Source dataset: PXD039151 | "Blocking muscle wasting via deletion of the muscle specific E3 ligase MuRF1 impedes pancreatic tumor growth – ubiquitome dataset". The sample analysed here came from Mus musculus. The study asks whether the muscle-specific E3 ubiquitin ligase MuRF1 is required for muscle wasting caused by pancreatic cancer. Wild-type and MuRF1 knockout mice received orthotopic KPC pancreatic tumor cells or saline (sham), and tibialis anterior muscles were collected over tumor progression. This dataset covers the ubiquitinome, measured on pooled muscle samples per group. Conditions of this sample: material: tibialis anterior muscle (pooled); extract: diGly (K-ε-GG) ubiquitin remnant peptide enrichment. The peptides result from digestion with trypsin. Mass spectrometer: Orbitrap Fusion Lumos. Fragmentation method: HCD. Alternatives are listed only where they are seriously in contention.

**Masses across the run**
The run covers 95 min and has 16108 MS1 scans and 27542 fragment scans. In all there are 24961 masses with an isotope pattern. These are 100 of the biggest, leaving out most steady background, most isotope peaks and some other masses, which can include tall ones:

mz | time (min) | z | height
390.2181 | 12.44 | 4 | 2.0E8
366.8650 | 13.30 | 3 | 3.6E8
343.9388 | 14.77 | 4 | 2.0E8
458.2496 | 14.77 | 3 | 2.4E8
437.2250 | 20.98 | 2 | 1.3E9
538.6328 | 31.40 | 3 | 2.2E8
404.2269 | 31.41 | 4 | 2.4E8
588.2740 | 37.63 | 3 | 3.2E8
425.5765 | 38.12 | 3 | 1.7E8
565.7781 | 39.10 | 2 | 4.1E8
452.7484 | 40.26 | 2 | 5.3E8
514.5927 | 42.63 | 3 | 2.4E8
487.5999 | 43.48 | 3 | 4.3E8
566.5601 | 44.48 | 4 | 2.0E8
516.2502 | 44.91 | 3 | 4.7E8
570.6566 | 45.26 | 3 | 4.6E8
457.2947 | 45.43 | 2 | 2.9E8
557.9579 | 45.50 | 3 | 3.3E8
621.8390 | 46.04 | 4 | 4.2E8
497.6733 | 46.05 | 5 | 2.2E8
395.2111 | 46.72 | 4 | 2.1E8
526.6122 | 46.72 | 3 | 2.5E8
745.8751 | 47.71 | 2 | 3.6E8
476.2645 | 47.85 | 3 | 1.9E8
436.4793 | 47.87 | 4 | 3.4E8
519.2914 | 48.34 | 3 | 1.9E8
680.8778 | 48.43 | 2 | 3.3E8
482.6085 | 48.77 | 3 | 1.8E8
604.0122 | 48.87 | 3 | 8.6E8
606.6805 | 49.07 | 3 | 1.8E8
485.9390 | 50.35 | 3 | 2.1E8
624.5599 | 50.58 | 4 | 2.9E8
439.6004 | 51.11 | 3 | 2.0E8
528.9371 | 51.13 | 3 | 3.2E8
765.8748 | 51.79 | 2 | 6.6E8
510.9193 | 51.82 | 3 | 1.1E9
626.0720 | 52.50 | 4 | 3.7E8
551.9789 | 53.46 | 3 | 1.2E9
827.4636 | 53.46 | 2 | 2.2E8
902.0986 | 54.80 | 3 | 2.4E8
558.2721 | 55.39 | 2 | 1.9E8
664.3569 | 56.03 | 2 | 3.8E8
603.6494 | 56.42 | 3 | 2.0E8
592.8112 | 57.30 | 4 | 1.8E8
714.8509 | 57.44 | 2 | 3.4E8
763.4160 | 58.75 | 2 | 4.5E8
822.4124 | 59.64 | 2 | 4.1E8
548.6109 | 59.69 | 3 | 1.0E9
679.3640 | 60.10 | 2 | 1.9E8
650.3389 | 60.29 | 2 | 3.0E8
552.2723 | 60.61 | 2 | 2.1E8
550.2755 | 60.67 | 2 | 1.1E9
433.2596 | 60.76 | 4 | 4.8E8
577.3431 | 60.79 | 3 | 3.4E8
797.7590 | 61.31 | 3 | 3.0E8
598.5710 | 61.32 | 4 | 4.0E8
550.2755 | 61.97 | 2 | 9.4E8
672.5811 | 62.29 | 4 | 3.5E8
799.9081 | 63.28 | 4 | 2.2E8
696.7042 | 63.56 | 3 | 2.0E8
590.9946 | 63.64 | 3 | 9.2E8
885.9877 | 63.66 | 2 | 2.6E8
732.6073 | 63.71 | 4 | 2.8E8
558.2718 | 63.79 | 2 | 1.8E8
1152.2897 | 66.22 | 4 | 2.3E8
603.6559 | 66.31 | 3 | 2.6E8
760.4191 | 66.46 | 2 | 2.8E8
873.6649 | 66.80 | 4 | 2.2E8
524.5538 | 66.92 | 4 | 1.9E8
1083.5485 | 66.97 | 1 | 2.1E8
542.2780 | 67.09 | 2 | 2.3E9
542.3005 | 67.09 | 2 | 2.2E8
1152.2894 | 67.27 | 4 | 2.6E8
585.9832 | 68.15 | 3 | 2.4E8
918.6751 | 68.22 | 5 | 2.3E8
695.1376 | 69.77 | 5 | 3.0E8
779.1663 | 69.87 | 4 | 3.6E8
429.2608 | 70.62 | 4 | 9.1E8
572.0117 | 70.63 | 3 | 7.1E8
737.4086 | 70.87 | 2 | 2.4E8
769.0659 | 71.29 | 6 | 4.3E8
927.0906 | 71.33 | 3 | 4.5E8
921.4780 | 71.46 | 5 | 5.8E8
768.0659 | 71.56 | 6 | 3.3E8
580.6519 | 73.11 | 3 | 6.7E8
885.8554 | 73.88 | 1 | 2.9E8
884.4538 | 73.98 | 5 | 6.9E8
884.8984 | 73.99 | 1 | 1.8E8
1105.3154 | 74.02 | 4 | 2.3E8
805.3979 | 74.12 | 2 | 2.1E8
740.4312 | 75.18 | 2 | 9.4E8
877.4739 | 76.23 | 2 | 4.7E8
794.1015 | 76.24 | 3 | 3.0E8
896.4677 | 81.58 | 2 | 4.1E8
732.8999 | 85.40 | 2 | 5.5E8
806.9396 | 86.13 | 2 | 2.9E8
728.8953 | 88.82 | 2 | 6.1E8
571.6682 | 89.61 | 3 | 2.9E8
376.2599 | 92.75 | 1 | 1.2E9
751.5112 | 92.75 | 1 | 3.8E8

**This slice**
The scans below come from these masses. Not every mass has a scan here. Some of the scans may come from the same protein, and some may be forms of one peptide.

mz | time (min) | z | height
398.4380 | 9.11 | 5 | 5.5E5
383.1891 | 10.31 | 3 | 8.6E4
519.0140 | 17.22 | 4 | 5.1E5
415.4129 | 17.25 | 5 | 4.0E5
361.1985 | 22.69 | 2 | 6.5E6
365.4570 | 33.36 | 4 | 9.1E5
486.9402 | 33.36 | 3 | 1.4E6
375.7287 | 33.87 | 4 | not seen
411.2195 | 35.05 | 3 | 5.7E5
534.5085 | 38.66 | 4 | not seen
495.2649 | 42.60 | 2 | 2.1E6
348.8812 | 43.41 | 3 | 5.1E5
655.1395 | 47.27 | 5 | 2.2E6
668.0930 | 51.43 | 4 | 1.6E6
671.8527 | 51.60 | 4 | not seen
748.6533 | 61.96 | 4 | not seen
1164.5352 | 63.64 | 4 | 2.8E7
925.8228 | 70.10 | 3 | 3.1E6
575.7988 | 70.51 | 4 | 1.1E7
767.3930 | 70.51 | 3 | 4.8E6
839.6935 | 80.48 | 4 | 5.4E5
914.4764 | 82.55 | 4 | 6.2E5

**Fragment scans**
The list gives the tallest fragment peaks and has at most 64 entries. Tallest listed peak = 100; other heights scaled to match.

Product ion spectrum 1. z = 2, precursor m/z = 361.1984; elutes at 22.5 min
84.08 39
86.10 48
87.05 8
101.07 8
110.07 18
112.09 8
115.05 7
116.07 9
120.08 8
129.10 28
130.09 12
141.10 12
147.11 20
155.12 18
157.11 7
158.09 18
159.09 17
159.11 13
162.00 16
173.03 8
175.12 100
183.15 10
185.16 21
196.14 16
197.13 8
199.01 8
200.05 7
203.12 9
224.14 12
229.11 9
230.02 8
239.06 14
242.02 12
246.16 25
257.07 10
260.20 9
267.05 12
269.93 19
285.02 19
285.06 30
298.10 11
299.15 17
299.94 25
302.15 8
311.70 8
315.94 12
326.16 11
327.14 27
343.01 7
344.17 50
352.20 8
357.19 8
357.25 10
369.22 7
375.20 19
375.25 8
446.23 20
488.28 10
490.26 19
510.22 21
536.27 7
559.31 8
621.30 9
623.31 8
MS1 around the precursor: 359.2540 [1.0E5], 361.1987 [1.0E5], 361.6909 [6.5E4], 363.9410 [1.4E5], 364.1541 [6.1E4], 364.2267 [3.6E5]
Candidates: unassigned

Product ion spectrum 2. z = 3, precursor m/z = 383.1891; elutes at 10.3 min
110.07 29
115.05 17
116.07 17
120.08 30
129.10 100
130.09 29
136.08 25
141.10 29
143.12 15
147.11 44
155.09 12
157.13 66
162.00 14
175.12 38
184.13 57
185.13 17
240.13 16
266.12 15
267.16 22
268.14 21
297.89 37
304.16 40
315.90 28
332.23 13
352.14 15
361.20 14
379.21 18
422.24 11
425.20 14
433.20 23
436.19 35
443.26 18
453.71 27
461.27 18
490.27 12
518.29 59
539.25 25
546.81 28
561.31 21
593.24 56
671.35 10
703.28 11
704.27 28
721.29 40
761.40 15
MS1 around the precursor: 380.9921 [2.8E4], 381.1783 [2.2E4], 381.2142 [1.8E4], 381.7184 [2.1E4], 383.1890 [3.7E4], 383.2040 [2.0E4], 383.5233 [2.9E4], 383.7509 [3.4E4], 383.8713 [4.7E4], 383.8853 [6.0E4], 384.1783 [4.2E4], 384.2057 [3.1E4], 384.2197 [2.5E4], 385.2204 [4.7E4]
Candidates:
#1 ALK(gg)QC(cam)EER - near certain
Peak annotations: 175.12 [y1+]; 304.16 [y2+]; 433.20 [y3+]; 593.24 [y4+]; 721.29 [y5+]; 185.13 [b2+]; 703.28 [y5-H2O+]; 704.27 [y5-NH3+]; 352.14 [y5-H2O++]; 157.13 [a2+]

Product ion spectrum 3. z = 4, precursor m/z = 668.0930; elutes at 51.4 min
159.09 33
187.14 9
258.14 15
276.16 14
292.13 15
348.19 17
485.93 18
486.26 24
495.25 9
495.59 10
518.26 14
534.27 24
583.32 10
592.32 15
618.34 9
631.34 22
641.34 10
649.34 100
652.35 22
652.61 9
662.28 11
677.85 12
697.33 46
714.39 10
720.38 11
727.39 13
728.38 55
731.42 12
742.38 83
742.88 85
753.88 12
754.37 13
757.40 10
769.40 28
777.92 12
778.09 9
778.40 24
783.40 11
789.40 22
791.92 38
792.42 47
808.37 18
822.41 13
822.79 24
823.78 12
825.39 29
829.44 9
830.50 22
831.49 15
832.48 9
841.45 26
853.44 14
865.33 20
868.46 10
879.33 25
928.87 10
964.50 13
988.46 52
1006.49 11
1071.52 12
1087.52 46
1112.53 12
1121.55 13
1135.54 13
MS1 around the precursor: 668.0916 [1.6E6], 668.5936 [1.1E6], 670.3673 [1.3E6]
Candidates:
#1 ARGPVHLVHSENWVVYQYWNSK - near certain
Peak annotations: 348.19 [y3+]; 534.27 [y4+]; 697.33 [y5+]; 825.39 [y6+]; 988.46 [y7+]; 1087.52 [y8+]; 808.37 [y12++]; 618.34 [b6+]; 731.42 [b7+]; 830.50 [b8+]; 592.32 [b11++]; 649.34 [b12++]; 742.38 [b13++]; 495.25 [b13+++]; 791.92 [b14++]; 841.45 [b15++]; 583.32 [b11-H2O++]; 783.40 [b14-NH3++]; 292.13 [internal YQ]; 159.09 [immonium W]; 495.59 [b13+++ M+1]; 742.88 [b13++ M+1]; 792.42 [b14++ M+1]

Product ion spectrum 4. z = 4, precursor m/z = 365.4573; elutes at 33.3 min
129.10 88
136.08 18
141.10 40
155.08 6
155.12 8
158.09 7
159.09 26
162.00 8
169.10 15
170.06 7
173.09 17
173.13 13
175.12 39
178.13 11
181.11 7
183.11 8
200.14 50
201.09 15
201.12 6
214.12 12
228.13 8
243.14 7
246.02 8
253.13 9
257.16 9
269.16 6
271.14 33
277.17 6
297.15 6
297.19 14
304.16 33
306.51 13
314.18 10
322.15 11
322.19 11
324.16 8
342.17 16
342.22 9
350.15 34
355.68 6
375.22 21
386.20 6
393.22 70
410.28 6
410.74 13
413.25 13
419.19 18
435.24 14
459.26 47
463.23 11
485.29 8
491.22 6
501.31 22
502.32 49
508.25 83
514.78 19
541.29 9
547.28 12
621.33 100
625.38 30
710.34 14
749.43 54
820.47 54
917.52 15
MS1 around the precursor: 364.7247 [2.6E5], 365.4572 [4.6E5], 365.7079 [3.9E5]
Candidates:
#1 VK(gg)AEPAKIDAFR - near certain
Peak annotations: 175.12 [y1+]; 322.19 [y2+]; 393.22 [y3+]; 508.25 [y4+]; 621.33 [y5+]; 749.43 [y6+]; 375.22 [y6++]; 820.47 [y7+]; 410.74 [y7++]; 917.52 [y8+]; 459.26 [y8++]; 306.51 [y8+++]; 413.25 [b3+]; 158.09 [y1-NH3+]; 491.22 [y4-NH3+]; 514.78 [y9-H2O++]; 141.10 [internal PA-CO]; 169.10 [internal PA]; 173.09 [internal AE-CO]; 200.14 [internal AK]; 201.09 [internal AE]; 297.19 [internal PAK]; 314.18 [internal K(gg)A]

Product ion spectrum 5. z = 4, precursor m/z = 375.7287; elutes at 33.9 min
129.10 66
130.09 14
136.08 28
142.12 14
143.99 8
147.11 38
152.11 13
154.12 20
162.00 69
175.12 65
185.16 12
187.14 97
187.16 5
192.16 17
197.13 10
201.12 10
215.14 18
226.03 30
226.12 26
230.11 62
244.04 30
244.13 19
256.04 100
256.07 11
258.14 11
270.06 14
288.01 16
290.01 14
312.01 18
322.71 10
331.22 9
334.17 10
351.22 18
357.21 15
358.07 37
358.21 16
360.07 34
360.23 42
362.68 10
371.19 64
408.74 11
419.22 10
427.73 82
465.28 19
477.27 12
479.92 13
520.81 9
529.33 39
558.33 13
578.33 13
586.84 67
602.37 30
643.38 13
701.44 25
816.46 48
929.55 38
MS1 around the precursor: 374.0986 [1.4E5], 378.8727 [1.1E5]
Candidates:
#1 LTLDKLDVK(gg)GKR - very likely
Peak annotations: 175.12 [y1+]; 360.23 [y3+]; 602.37 [y4+]; 701.44 [y5+]; 351.22 [y5++]; 816.46 [y6+]; 408.74 [y6++]; 929.55 [y7+]; 465.28 [y7++]; 529.33 [y8++]; 586.84 [y9++]; 643.38 [y10++]; 215.14 [b2+]; 520.81 [y8-NH3++]; 197.13 [b2-H2O+]; 187.14 [a2+]; 357.21 [internal LDK]

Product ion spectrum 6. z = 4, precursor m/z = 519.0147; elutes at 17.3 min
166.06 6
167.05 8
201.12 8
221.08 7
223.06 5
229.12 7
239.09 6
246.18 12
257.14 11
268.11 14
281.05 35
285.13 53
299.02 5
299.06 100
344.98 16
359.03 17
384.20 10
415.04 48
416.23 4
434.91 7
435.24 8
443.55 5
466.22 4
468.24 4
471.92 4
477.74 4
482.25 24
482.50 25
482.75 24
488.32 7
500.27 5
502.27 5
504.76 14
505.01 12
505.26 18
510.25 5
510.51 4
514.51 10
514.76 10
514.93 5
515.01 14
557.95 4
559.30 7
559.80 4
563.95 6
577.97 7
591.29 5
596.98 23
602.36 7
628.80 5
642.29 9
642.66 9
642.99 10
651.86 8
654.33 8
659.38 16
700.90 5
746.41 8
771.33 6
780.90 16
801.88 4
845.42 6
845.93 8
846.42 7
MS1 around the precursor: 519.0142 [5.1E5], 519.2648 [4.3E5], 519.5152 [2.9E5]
Candidates:
#1 FHVEEEGKGKDASGNK(gg)VK - near certain
Peak annotations: 246.18 [y2+]; 488.32 [y3+]; 602.36 [y4+]; 659.38 [y5+]; 746.41 [y6+]; 559.30 [y10++]; 651.86 [y12++]; 434.91 [y12+++]; 780.90 [y14++]; 845.42 [y15++]; 563.95 [y15+++]; 596.98 [y16+++]; 642.66 [y17+++]; 482.25 [y17++++]; 285.13 [b2+]; 384.20 [b3+]; 642.29 [b5+]; 771.33 [b6+]; 628.80 [b11++]; 642.99 [b17+++]; 257.14 [a2+]; 514.51 [p-H2O++++]; 514.76 [p-NH3++++]; 435.24 [y12+++ M+1]; 482.50 [y17++++ M+1]; 482.75 [y17++++ M+2]; 515.01 [p-NH3++++ M+1]

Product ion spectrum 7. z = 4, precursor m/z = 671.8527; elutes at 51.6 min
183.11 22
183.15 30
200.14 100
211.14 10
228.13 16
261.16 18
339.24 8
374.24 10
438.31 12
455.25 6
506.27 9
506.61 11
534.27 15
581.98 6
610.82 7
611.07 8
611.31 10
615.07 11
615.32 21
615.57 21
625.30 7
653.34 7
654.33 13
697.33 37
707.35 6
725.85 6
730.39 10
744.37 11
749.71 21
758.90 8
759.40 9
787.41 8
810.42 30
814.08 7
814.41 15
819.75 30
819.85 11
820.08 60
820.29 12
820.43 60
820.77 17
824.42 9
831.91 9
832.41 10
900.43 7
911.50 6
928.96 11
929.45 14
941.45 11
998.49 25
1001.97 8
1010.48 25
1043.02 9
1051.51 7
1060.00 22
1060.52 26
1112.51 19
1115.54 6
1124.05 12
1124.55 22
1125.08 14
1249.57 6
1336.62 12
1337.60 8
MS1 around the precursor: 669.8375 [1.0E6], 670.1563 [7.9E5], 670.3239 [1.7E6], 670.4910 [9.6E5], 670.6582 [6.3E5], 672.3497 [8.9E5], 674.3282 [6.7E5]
Candidates:
#1 NLPIKVYGHNVISHNGMIYC(cam)LGGK - near certain
Peak annotations: 261.16 [y3+]; 374.24 [y4+]; 534.27 [y5+]; 697.33 [y6+]; 810.42 [y7+]; 941.45 [y8+]; 998.49 [y9+]; 1112.51 [y10+]; 1249.57 [y11+]; 625.30 [y11++]; 1336.62 [y12+]; 831.91 [y15++]; 900.43 [y16++]; 928.96 [y17++]; 1010.48 [y18++]; 1060.00 [y19++]; 1124.05 [y20++]; 749.71 [y20+++]; 787.41 [y21+++]; 819.75 [y22+++]; 615.07 [y22++++]; 228.13 [b2+]; 581.98 [b16+++]; 1001.97 [y18-NH3++]; 1051.51 [y19-NH3++]; 1115.54 [y20-NH3++]; 200.14 [a2+]; 183.15 [internal LP-CO]; 211.14 [internal LP]; 339.24 [internal PIK]; 438.31 [internal PIKV]; 615.32 [y22++++ M+1]; 615.57 [y22++++ M+2]; 820.08 [y22+++ M+1]; 832.41 [y15++ M+1]; 929.45 [y17++ M+1]; 1124.55 [y20++ M+1]

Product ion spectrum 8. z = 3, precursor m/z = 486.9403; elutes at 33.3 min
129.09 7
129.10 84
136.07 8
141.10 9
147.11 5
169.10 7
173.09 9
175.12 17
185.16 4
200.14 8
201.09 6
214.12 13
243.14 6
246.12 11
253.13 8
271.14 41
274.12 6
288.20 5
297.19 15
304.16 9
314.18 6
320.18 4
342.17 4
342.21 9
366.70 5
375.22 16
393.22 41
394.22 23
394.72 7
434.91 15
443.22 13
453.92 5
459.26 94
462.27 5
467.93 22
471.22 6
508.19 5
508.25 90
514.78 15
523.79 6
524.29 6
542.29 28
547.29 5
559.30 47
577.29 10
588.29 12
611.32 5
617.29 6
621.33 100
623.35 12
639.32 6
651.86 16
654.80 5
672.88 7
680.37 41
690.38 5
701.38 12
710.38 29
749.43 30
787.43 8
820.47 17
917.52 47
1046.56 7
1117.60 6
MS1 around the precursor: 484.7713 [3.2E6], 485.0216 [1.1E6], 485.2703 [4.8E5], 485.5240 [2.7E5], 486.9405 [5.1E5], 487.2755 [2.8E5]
Same neutral mass as scan 4, in a different charge state and at about the same time. Recurring here: that scan's y3+, y4+, y5+, y6+, y6++, y7+, y8+ and y8++.
Candidates:
#1 VK(gg)AEPAKIDAFR - near certain
Peak annotations: 175.12 [y1+]; 393.22 [y3+]; 508.25 [y4+]; 621.33 [y5+]; 749.43 [y6+]; 375.22 [y6++]; 820.47 [y7+]; 917.52 [y8+]; 459.26 [y8++]; 1046.56 [y9+]; 523.79 [y9++]; 1117.60 [y10+]; 559.30 [y10++]; 680.37 [y11++]; 453.92 [y11+++]; 342.21 [b2+]; 542.29 [b4+]; 320.18 [b5++]; 710.38 [b6+]; 366.70 [y6-NH3++]; 514.78 [y9-H2O++]; 524.29 [b4-H2O+]; 141.10 [internal PA-CO]; 169.10 [internal PA]; 173.09 [internal AE-CO]; 200.14 [internal AK]; 201.09 [internal AE]; 297.19 [internal PAK]; 314.18 [internal K(gg)A]; 443.22 [internal K(gg)AE]

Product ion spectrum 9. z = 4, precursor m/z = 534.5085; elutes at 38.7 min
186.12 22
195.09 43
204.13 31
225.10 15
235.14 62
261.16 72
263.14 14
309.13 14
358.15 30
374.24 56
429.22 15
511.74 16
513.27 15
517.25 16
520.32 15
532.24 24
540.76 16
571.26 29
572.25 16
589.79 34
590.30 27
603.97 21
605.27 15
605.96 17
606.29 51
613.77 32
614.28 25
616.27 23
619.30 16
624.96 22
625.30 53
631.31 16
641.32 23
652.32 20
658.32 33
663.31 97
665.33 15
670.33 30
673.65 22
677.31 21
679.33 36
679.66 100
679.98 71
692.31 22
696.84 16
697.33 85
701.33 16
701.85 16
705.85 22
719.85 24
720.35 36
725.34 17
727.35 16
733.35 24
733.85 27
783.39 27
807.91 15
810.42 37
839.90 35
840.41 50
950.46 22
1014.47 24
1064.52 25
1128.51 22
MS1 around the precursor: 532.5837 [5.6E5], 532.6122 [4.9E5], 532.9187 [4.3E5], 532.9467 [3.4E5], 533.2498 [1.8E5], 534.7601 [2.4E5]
Compared with scan 7, this peptide measures about 549.38 Da lighter. The peaks in common include that scan's y3+, y4+, y6+ and y7+.
Candidates:
#1 VYGHNVISHNGM(ox)IYC(cam)LGGK - near certain
Peak annotations: 204.13 [y2+]; 261.16 [y3+]; 374.24 [y4+]; 697.33 [y6+]; 810.42 [y7+]; 1014.47 [y9+]; 1128.51 [y10+]; 733.35 [y13++]; 839.90 [y15++]; 605.96 [y16+++]; 624.96 [y17+++]; 263.14 [b2+]; 571.26 [b5+]; 670.33 [b6+]; 589.79 [b11++]; 663.31 [b12++]; 719.85 [b13++]; 186.12 [y2-H2O+]; 517.25 [y5-NH3+]; 1064.52 [y10-CH4SO+]; 652.32 [b6-H2O+]; 235.14 [a2+]; 195.09 [internal GH]; 225.10 [internal SH]; 309.13 [internal GHN]; 358.15 [internal YGH]; 720.35 [b13++ M+1]; 733.85 [y13++ M+1]; 840.41 [y15++ M+1]

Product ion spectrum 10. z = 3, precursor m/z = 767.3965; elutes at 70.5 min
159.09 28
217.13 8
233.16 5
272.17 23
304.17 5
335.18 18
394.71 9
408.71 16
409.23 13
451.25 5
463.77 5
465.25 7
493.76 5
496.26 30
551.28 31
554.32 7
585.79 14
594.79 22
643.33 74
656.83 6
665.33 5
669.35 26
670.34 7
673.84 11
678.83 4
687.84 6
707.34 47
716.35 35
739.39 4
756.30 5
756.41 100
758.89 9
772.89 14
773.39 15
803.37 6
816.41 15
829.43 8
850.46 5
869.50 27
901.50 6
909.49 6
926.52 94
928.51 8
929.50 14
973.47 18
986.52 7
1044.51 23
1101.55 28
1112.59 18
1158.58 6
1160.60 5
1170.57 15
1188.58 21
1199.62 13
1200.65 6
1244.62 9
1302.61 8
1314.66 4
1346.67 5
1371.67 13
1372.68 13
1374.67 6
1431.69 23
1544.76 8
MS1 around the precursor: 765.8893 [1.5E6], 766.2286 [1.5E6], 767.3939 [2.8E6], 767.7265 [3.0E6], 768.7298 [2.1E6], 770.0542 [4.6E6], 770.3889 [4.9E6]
Candidates:
#1 IRFHDFLGDSWGILFSHPR - near certain
Peak annotations: 272.17 [y2+]; 409.23 [y3+]; 496.26 [y4+]; 643.33 [y5+]; 756.41 [y6+]; 869.50 [y7+]; 926.52 [y8+]; 463.77 [y8++]; 1112.59 [y9+]; 1199.62 [y10+]; 1314.66 [y11+]; 1371.67 [y12+]; 554.32 [b4+]; 669.35 [b5+]; 335.18 [b5++]; 816.41 [b6+]; 408.71 [b6++]; 929.50 [b7+]; 465.25 [b7++]; 986.52 [b8+]; 493.76 [b8++]; 1101.55 [b9+]; 551.28 [b9++]; 1188.58 [b10+]; 594.79 [b10++]; 1374.67 [b11+]; 687.84 [b11++]; 1431.69 [b12+]; 716.35 [b12++]; 1544.76 [b13+]; 772.89 [b13++]; 829.43 [b14++]; 739.39 [y6-NH3+]; 909.49 [y8-NH3+]; 1170.57 [b10-H2O+]; 585.79 [b10-H2O++]; 678.83 [b11-H2O++]; 707.34 [b12-H2O++]; 901.50 [a7+]; 1346.67 [a11+]; 159.09 [immonium W]; 773.39 [b13++ M+1]; 1372.68 [y12+ M+1]

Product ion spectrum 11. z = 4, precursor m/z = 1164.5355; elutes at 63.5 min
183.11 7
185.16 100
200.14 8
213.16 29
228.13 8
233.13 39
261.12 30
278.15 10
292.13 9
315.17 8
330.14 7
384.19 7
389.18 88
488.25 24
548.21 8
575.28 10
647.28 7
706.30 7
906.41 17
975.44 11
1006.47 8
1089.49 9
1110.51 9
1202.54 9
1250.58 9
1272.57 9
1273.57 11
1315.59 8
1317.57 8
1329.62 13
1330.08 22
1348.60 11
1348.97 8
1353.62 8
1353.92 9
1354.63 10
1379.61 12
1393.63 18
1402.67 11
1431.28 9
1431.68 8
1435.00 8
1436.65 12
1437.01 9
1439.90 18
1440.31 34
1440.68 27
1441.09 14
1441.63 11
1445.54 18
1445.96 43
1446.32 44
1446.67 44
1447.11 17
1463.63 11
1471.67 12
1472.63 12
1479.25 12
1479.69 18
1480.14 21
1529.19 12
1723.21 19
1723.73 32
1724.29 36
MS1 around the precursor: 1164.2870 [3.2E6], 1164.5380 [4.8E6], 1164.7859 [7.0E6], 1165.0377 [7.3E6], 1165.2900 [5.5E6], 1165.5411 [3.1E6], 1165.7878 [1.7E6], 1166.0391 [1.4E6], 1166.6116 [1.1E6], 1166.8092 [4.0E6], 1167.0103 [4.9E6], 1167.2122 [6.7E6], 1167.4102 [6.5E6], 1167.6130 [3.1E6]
Candidates: no peptide assigned

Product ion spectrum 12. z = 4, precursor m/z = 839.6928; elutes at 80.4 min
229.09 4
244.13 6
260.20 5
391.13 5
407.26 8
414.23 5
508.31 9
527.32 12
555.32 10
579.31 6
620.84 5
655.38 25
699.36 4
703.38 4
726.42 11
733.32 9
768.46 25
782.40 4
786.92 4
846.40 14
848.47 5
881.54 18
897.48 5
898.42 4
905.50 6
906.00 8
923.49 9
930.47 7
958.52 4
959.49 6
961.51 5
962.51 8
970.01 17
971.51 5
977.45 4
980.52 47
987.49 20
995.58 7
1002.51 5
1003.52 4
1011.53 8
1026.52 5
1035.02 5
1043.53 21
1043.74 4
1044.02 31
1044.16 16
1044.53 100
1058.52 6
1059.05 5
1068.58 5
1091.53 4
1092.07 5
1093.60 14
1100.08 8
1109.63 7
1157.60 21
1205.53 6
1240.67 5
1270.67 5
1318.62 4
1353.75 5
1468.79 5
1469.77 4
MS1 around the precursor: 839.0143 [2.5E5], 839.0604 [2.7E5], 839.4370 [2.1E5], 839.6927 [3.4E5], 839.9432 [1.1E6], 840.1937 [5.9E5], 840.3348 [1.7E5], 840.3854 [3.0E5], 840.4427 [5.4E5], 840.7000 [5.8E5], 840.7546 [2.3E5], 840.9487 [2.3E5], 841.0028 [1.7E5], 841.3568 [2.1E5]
Candidates:
#1 VADKIQLINNMLDKVNEM(ox)IIGGGM(ox)AFTFLK - near certain
Peak annotations: 260.20 [y2+]; 407.26 [y3+]; 508.31 [y4+]; 726.42 [y6+]; 930.47 [y8+]; 987.49 [y9+]; 1044.53 [y10+]; 1157.60 [y11+]; 579.31 [y11++]; 1270.67 [y12+]; 414.23 [b4+]; 527.32 [b5+]; 655.38 [b6+]; 768.46 [b7+]; 881.54 [b8+]; 995.58 [b9+]; 1109.63 [b10+]; 555.32 [b10++]; 1240.67 [b11+]; 620.84 [b11++]; 1353.75 [b12+]; 1468.79 [b13+]; 848.47 [b15++]; 905.50 [b16++]; 970.01 [b17++]; 1043.53 [b18++]; 1100.08 [b19++]; 923.49 [y9-CH4SO+]; 980.52 [y10-CH4SO+]; 1026.52 [y10-H2O+]; 1093.60 [y11-CH4SO+]; 961.51 [b17-NH3++]; 1035.02 [b18-NH3++]; 229.09 [internal NN]; 244.13 [internal DK]; 391.13 [internal NEM(ox)]; 906.00 [b16++ M+1]; 1044.02 [b18++ M+1]

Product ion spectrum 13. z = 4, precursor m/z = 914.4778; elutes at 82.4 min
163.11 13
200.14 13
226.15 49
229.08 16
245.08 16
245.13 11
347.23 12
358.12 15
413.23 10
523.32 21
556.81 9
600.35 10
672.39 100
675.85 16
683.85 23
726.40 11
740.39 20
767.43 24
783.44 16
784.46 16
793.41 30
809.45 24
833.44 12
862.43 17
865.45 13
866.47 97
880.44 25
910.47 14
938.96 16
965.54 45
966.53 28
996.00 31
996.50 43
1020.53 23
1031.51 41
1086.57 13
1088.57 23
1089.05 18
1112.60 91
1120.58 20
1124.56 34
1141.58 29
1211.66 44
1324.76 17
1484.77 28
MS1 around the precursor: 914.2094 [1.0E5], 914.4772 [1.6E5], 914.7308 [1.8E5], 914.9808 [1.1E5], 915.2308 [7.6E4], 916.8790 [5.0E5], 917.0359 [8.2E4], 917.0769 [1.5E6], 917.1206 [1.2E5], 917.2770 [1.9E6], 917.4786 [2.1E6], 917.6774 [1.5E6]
Candidates:
#1 DEPK(gg)PISPFKNLLAGGFGGMC(cam)LVFVGHPLDTVK - likely
#2 DEPKPISPFK(gg)NLLAGGFGGMC(cam)LVFVGHPLDTVK - long shot
Peak annotations (best match): 347.23 [y3+]; 672.39 [y6+]; 809.45 [y7+]; 866.47 [y8+]; 965.54 [y9+]; 1112.60 [y10+]; 556.81 [y10++]; 1211.66 [y11+]; 1324.76 [y12+]; 1484.77 [y13+]; 865.45 [y16++]; 938.96 [y17++]; 996.00 [y19++]; 1031.51 [y20++]; 245.08 [b2+]; 1020.53 [b19++]; 675.85 [b11-NH3++]; 600.35 [internal PFKNL]; 996.50 [y19++ M+1]

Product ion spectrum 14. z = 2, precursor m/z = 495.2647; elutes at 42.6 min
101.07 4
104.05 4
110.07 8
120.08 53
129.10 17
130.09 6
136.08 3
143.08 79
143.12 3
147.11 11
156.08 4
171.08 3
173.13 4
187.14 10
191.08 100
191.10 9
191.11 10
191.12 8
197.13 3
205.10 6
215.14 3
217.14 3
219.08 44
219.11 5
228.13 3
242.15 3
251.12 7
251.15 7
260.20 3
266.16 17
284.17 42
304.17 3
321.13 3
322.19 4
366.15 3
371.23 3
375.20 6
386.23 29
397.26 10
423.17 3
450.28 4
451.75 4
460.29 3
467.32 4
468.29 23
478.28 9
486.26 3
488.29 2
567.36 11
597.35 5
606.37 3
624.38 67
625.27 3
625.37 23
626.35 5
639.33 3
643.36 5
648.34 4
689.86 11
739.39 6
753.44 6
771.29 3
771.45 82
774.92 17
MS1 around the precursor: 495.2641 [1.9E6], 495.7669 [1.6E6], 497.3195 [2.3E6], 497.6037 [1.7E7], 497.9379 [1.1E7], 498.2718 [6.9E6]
Candidates:
#1 SMFGVAIHK - near certain
Peak annotations: 147.11 [y1+]; 284.17 [y2+]; 397.26 [y3+]; 468.29 [y4+]; 567.36 [y5+]; 624.38 [y6+]; 771.45 [y7+]; 386.23 [y7++]; 451.75 [y8++]; 219.08 [b2+]; 366.15 [b3+]; 423.17 [b4+]; 129.10 [y1-H2O+]; 130.09 [y1-NH3+]; 266.16 [y2-H2O+]; 450.28 [y4-H2O+]; 191.08 [a2+]; 486.26 [p-H2O++]; 205.10 [internal FG]; 228.13 [internal GVA]; 251.15 [internal IH]; 304.17 [internal FGV]; 322.19 [internal AIH]; 375.20 [internal FGVA]; 104.05 [immonium M]; 110.07 [immonium H]; 120.08 [immonium F]

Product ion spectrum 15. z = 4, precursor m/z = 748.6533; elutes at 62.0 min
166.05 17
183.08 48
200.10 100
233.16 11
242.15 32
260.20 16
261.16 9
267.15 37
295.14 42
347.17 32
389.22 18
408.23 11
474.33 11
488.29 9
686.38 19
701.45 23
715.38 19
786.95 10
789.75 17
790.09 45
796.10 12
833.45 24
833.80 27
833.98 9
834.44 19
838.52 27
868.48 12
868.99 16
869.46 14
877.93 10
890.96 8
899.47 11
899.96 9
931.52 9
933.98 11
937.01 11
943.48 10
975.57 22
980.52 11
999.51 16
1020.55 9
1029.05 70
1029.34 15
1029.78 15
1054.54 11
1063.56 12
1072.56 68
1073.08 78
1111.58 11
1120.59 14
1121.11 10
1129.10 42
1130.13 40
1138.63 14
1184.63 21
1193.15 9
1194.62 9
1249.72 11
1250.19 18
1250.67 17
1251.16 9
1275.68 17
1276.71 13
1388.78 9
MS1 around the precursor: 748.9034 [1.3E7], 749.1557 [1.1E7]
Candidates:
#1 AQFFLQLSPSHYALLHYHHGAVTLLK - near certain
Peak annotations: 260.20 [y2+]; 474.33 [y4+]; 701.45 [y7+]; 838.52 [y8+]; 975.57 [y9+]; 488.29 [y9++]; 1138.63 [y10+]; 1275.68 [y11+]; 1388.78 [y12+]; 786.95 [y14++]; 868.48 [y15++]; 937.01 [y16++]; 980.52 [y17++]; 1029.05 [y18++]; 686.38 [y18+++]; 1072.56 [y19++]; 715.38 [y19+++]; 1129.10 [y20++]; 1193.15 [y21++]; 833.45 [y22+++]; 931.52 [y24+++]; 200.10 [b2+]; 347.17 [b3+]; 1020.55 [y18-NH3++]; 1063.56 [y19-H2O++]; 1120.59 [y20-NH3++]; 1184.63 [y21-NH3++]; 183.08 [b2-NH3+]; 233.16 [internal FL-CO]; 242.15 [internal LQ]; 261.16 [internal FL]; 267.15 [internal FF-CO]; 295.14 [internal FF]; 389.22 [internal FLQ]; 408.23 [internal FFL]; 868.99 [y15++ M+1]

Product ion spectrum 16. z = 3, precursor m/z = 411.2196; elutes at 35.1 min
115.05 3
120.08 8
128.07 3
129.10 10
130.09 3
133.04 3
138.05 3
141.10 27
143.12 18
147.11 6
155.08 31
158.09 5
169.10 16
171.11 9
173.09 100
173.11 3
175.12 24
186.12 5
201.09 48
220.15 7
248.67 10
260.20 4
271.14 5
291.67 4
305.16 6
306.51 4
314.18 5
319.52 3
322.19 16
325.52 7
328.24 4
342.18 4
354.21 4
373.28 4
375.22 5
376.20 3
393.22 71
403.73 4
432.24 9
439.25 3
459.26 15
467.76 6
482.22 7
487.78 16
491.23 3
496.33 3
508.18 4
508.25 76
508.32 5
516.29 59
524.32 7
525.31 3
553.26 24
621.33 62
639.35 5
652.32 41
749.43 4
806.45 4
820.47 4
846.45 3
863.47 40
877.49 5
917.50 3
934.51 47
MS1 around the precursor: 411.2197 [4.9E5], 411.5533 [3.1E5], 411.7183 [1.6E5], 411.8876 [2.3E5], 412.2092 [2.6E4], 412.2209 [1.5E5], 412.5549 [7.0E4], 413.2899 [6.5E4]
Against scan 8, the neutral mass is about 227.16 Da lighter. The peaks in common include that scan's y1+, y3+, y4+ and y5+.
Candidates:
#1 AEPAK(gg)IDAFR - near certain
Peak annotations: 175.12 [y1+]; 322.19 [y2+]; 393.22 [y3+]; 508.25 [y4+]; 621.33 [y5+]; 863.47 [y6+]; 432.24 [y6++]; 934.51 [y7+]; 467.76 [y7++]; 516.29 [y8++]; 201.09 [b2+]; 158.09 [y1-NH3+]; 305.16 [y2-NH3+]; 376.20 [y3-NH3+]; 491.23 [y4-NH3+]; 846.45 [y6-NH3+]; 173.09 [a2+]; 141.10 [internal PA-CO]; 169.10 [internal PA]; 314.18 [internal AK(gg)]; 524.32 [internal PAK(gg)I]; 639.35 [internal PAK(gg)ID]; 120.08 [immonium F]

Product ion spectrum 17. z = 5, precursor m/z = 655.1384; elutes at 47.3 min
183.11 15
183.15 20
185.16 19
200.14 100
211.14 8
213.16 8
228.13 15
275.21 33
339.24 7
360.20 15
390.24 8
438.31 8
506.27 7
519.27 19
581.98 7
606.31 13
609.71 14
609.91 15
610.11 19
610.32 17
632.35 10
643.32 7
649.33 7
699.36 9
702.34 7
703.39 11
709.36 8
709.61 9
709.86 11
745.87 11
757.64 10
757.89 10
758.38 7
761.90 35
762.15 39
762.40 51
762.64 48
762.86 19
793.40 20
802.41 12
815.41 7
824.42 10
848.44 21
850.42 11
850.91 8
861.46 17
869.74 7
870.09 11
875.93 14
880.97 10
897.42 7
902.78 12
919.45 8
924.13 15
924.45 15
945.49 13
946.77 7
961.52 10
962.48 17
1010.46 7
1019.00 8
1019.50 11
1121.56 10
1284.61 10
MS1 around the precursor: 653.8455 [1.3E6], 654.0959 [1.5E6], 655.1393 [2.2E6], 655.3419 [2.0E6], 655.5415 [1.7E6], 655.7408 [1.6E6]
Compared with scan 7, this peptide measures about 587.27 Da heavier. The peaks in common include that scan's b2+ and b16+++. Moved by the same mass, divided by the ion's charge: that scan's y3+ to 848.44 (y8+ here), y4+ to 961.52 (y9+ here), y5+ to 1121.56 (y10+ here), y6+ to 1284.61 (y11+ here), y20+++ to 945.49 (y25+++ here).
Candidates:
#1 NLPIKVYGHNVISHNGMIYC(cam)LGGKTDDKK - near certain
Peak annotations: 275.21 [y2+]; 390.24 [y3+]; 606.31 [y5+]; 848.44 [y8+]; 961.52 [y9+]; 1121.56 [y10+]; 1284.61 [y11+]; 699.36 [y12++]; 793.40 [y14++]; 850.42 [y15++]; 1019.00 [y18++]; 815.41 [y22+++]; 869.74 [y23+++]; 902.78 [y24+++]; 945.49 [y25+++]; 228.13 [b2+]; 581.98 [b16+++]; 200.14 [a2+]; 339.24 [internal PIK]; 438.31 [internal PIKV]; 1019.50 [y18++ M+1]

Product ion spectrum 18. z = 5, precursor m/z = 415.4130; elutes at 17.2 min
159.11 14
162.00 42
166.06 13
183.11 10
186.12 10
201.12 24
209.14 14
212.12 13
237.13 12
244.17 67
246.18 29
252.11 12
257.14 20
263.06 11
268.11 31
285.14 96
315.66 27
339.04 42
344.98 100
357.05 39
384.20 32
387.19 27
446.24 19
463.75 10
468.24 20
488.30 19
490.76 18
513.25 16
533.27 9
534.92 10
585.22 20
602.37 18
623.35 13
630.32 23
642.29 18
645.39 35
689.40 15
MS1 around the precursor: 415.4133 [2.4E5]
Candidates:
#1 FHVEEEGKGKDASGNK(gg)VK - toss-up
#2 FHVEEEGK(gg)GKDASGNKVK - long shot
#3 FHVEEEGKGK(gg)DASGNKVK - long shot
Peak annotations (best match): 246.18 [y2+]; 602.37 [y4+]; 623.35 [y11++]; 285.14 [b2+]; 384.20 [b3+]; 513.25 [b4+]; 642.29 [b5+]; 257.14 [a2+]

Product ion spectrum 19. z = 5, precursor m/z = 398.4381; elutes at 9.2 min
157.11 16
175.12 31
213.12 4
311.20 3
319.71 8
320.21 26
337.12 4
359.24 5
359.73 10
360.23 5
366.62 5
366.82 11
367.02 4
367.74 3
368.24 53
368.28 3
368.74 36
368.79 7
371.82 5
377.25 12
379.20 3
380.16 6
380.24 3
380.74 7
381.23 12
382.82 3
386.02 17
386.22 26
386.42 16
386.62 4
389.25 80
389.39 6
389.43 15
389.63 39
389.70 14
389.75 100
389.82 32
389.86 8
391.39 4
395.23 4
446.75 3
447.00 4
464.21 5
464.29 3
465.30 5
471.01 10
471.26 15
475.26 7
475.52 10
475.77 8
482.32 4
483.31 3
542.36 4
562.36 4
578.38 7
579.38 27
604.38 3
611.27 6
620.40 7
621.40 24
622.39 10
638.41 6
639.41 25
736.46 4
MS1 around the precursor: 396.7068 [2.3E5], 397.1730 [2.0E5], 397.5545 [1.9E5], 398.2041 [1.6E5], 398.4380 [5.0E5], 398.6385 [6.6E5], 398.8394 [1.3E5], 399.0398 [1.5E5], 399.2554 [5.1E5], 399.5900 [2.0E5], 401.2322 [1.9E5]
Candidates: unassigned

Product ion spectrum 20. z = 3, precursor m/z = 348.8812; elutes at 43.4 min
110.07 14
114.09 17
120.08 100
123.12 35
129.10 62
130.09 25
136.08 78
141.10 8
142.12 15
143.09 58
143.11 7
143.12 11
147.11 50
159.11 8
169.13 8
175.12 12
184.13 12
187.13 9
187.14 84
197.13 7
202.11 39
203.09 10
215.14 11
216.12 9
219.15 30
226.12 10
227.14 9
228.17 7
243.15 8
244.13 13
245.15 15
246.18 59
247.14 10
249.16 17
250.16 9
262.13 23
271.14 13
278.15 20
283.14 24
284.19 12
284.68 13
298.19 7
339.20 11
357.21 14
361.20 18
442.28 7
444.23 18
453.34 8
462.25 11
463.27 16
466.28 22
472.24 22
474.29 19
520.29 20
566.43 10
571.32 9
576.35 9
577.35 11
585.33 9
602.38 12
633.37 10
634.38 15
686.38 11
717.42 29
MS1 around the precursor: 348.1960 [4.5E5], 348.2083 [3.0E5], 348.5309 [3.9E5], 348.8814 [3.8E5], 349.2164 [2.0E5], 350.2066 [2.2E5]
Against scan 5, this peptide measures about 455.26 Da lighter. The peaks in common include scan 5's b2+. Moved by the same mass: scan 5's y4+ to 147.11 (y1+ here), y5+ to 246.18 (y2+ here), y6+ to 361.20 (y3+ here), y7+ to 474.29 (y4+ here).
Candidates:
#1 LTLDKLDVK - near certain
Peak annotations: 147.11 [y1+]; 246.18 [y2+]; 361.20 [y3+]; 474.29 [y4+]; 602.38 [y5+]; 717.42 [y6+]; 466.28 [y8++]; 215.14 [b2+]; 129.10 [y1-H2O+]; 130.09 [y1-NH3+]; 228.17 [y2-H2O+]; 197.13 [b2-H2O+]; 187.14 [a2+]; 357.21 [internal LDK]; 472.24 [internal DKLD]

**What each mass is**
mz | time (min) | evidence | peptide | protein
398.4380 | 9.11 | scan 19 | no label | -
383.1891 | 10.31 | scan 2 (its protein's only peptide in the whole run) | ALK(gg)QC(cam)EER | Lmbrd1 (rests on one peptide)
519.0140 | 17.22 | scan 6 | FHVEEEGKGKDASGNK(gg)VK | Pgk1
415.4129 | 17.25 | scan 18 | FHVEEEGKGKDASGNK(gg)VK (site uncertain) | Pgk1
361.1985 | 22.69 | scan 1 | no label | -
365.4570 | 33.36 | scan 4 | VK(gg)AEPAKIDAFR | Pgk1
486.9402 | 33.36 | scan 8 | VK(gg)AEPAKIDAFR | Pgk1
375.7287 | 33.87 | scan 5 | LTLDKLDVK(gg)GKR | Pgk1
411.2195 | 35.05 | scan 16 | AEPAK(gg)IDAFR | Pgk1
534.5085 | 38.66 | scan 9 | VYGHNVISHNGM(ox)IYC(cam)LGGK | Klhl41
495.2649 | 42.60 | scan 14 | SMFGVAIHK | Klhl41
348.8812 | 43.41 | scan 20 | LTLDKLDVK | Pgk1
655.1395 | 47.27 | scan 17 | NLPIKVYGHNVISHNGMIYC(cam)LGGKTDDKK | Klhl41
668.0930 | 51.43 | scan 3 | ARGPVHLVHSENWVVYQYWNSK | Emc1
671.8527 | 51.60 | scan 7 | NLPIKVYGHNVISHNGMIYC(cam)LGGK | Klhl41
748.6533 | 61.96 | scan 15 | AQFFLQLSPSHYALLHYHHGAVTLLK | Emc1
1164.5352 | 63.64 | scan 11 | no label | -
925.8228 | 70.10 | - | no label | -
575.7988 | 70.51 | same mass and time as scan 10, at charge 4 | IRFHDFLGDSWGILFSHPR | Prdx6
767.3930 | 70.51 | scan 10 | IRFHDFLGDSWGILFSHPR | Prdx6
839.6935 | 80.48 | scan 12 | VADKIQLINNMLDKVNEM(ox)IIGGGM(ox)AFTFLK | Pgk1
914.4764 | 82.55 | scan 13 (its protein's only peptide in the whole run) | DEPK(gg)PISPFKNLLAGGFGGMC(cam)LVFVGHPLDTVK (site uncertain) | Slc25a20 (rests on one peptide)

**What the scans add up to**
- Scans 3 and 15: 2 peptides of ER membrane protein complex subunit 1 (Emc1, Q8C7X2). These scans cover residues 290-315 and 782-803 of its 997 residues.
- Scans 4, 5, 6, 8, 12, 16, 18 and 20: 6 peptides of Phosphoglycerate kinase 1 (Pgk1, P09411). These scans cover residues 7-18, 124-151 and 217-246 of its 417 residues.
- Scans 7, 9, 14 and 17: 4 peptides of Kelch-like protein 41 (Klhl41, A2AUC9). These scans cover residues 432-460 and 486-494 of its 606 residues.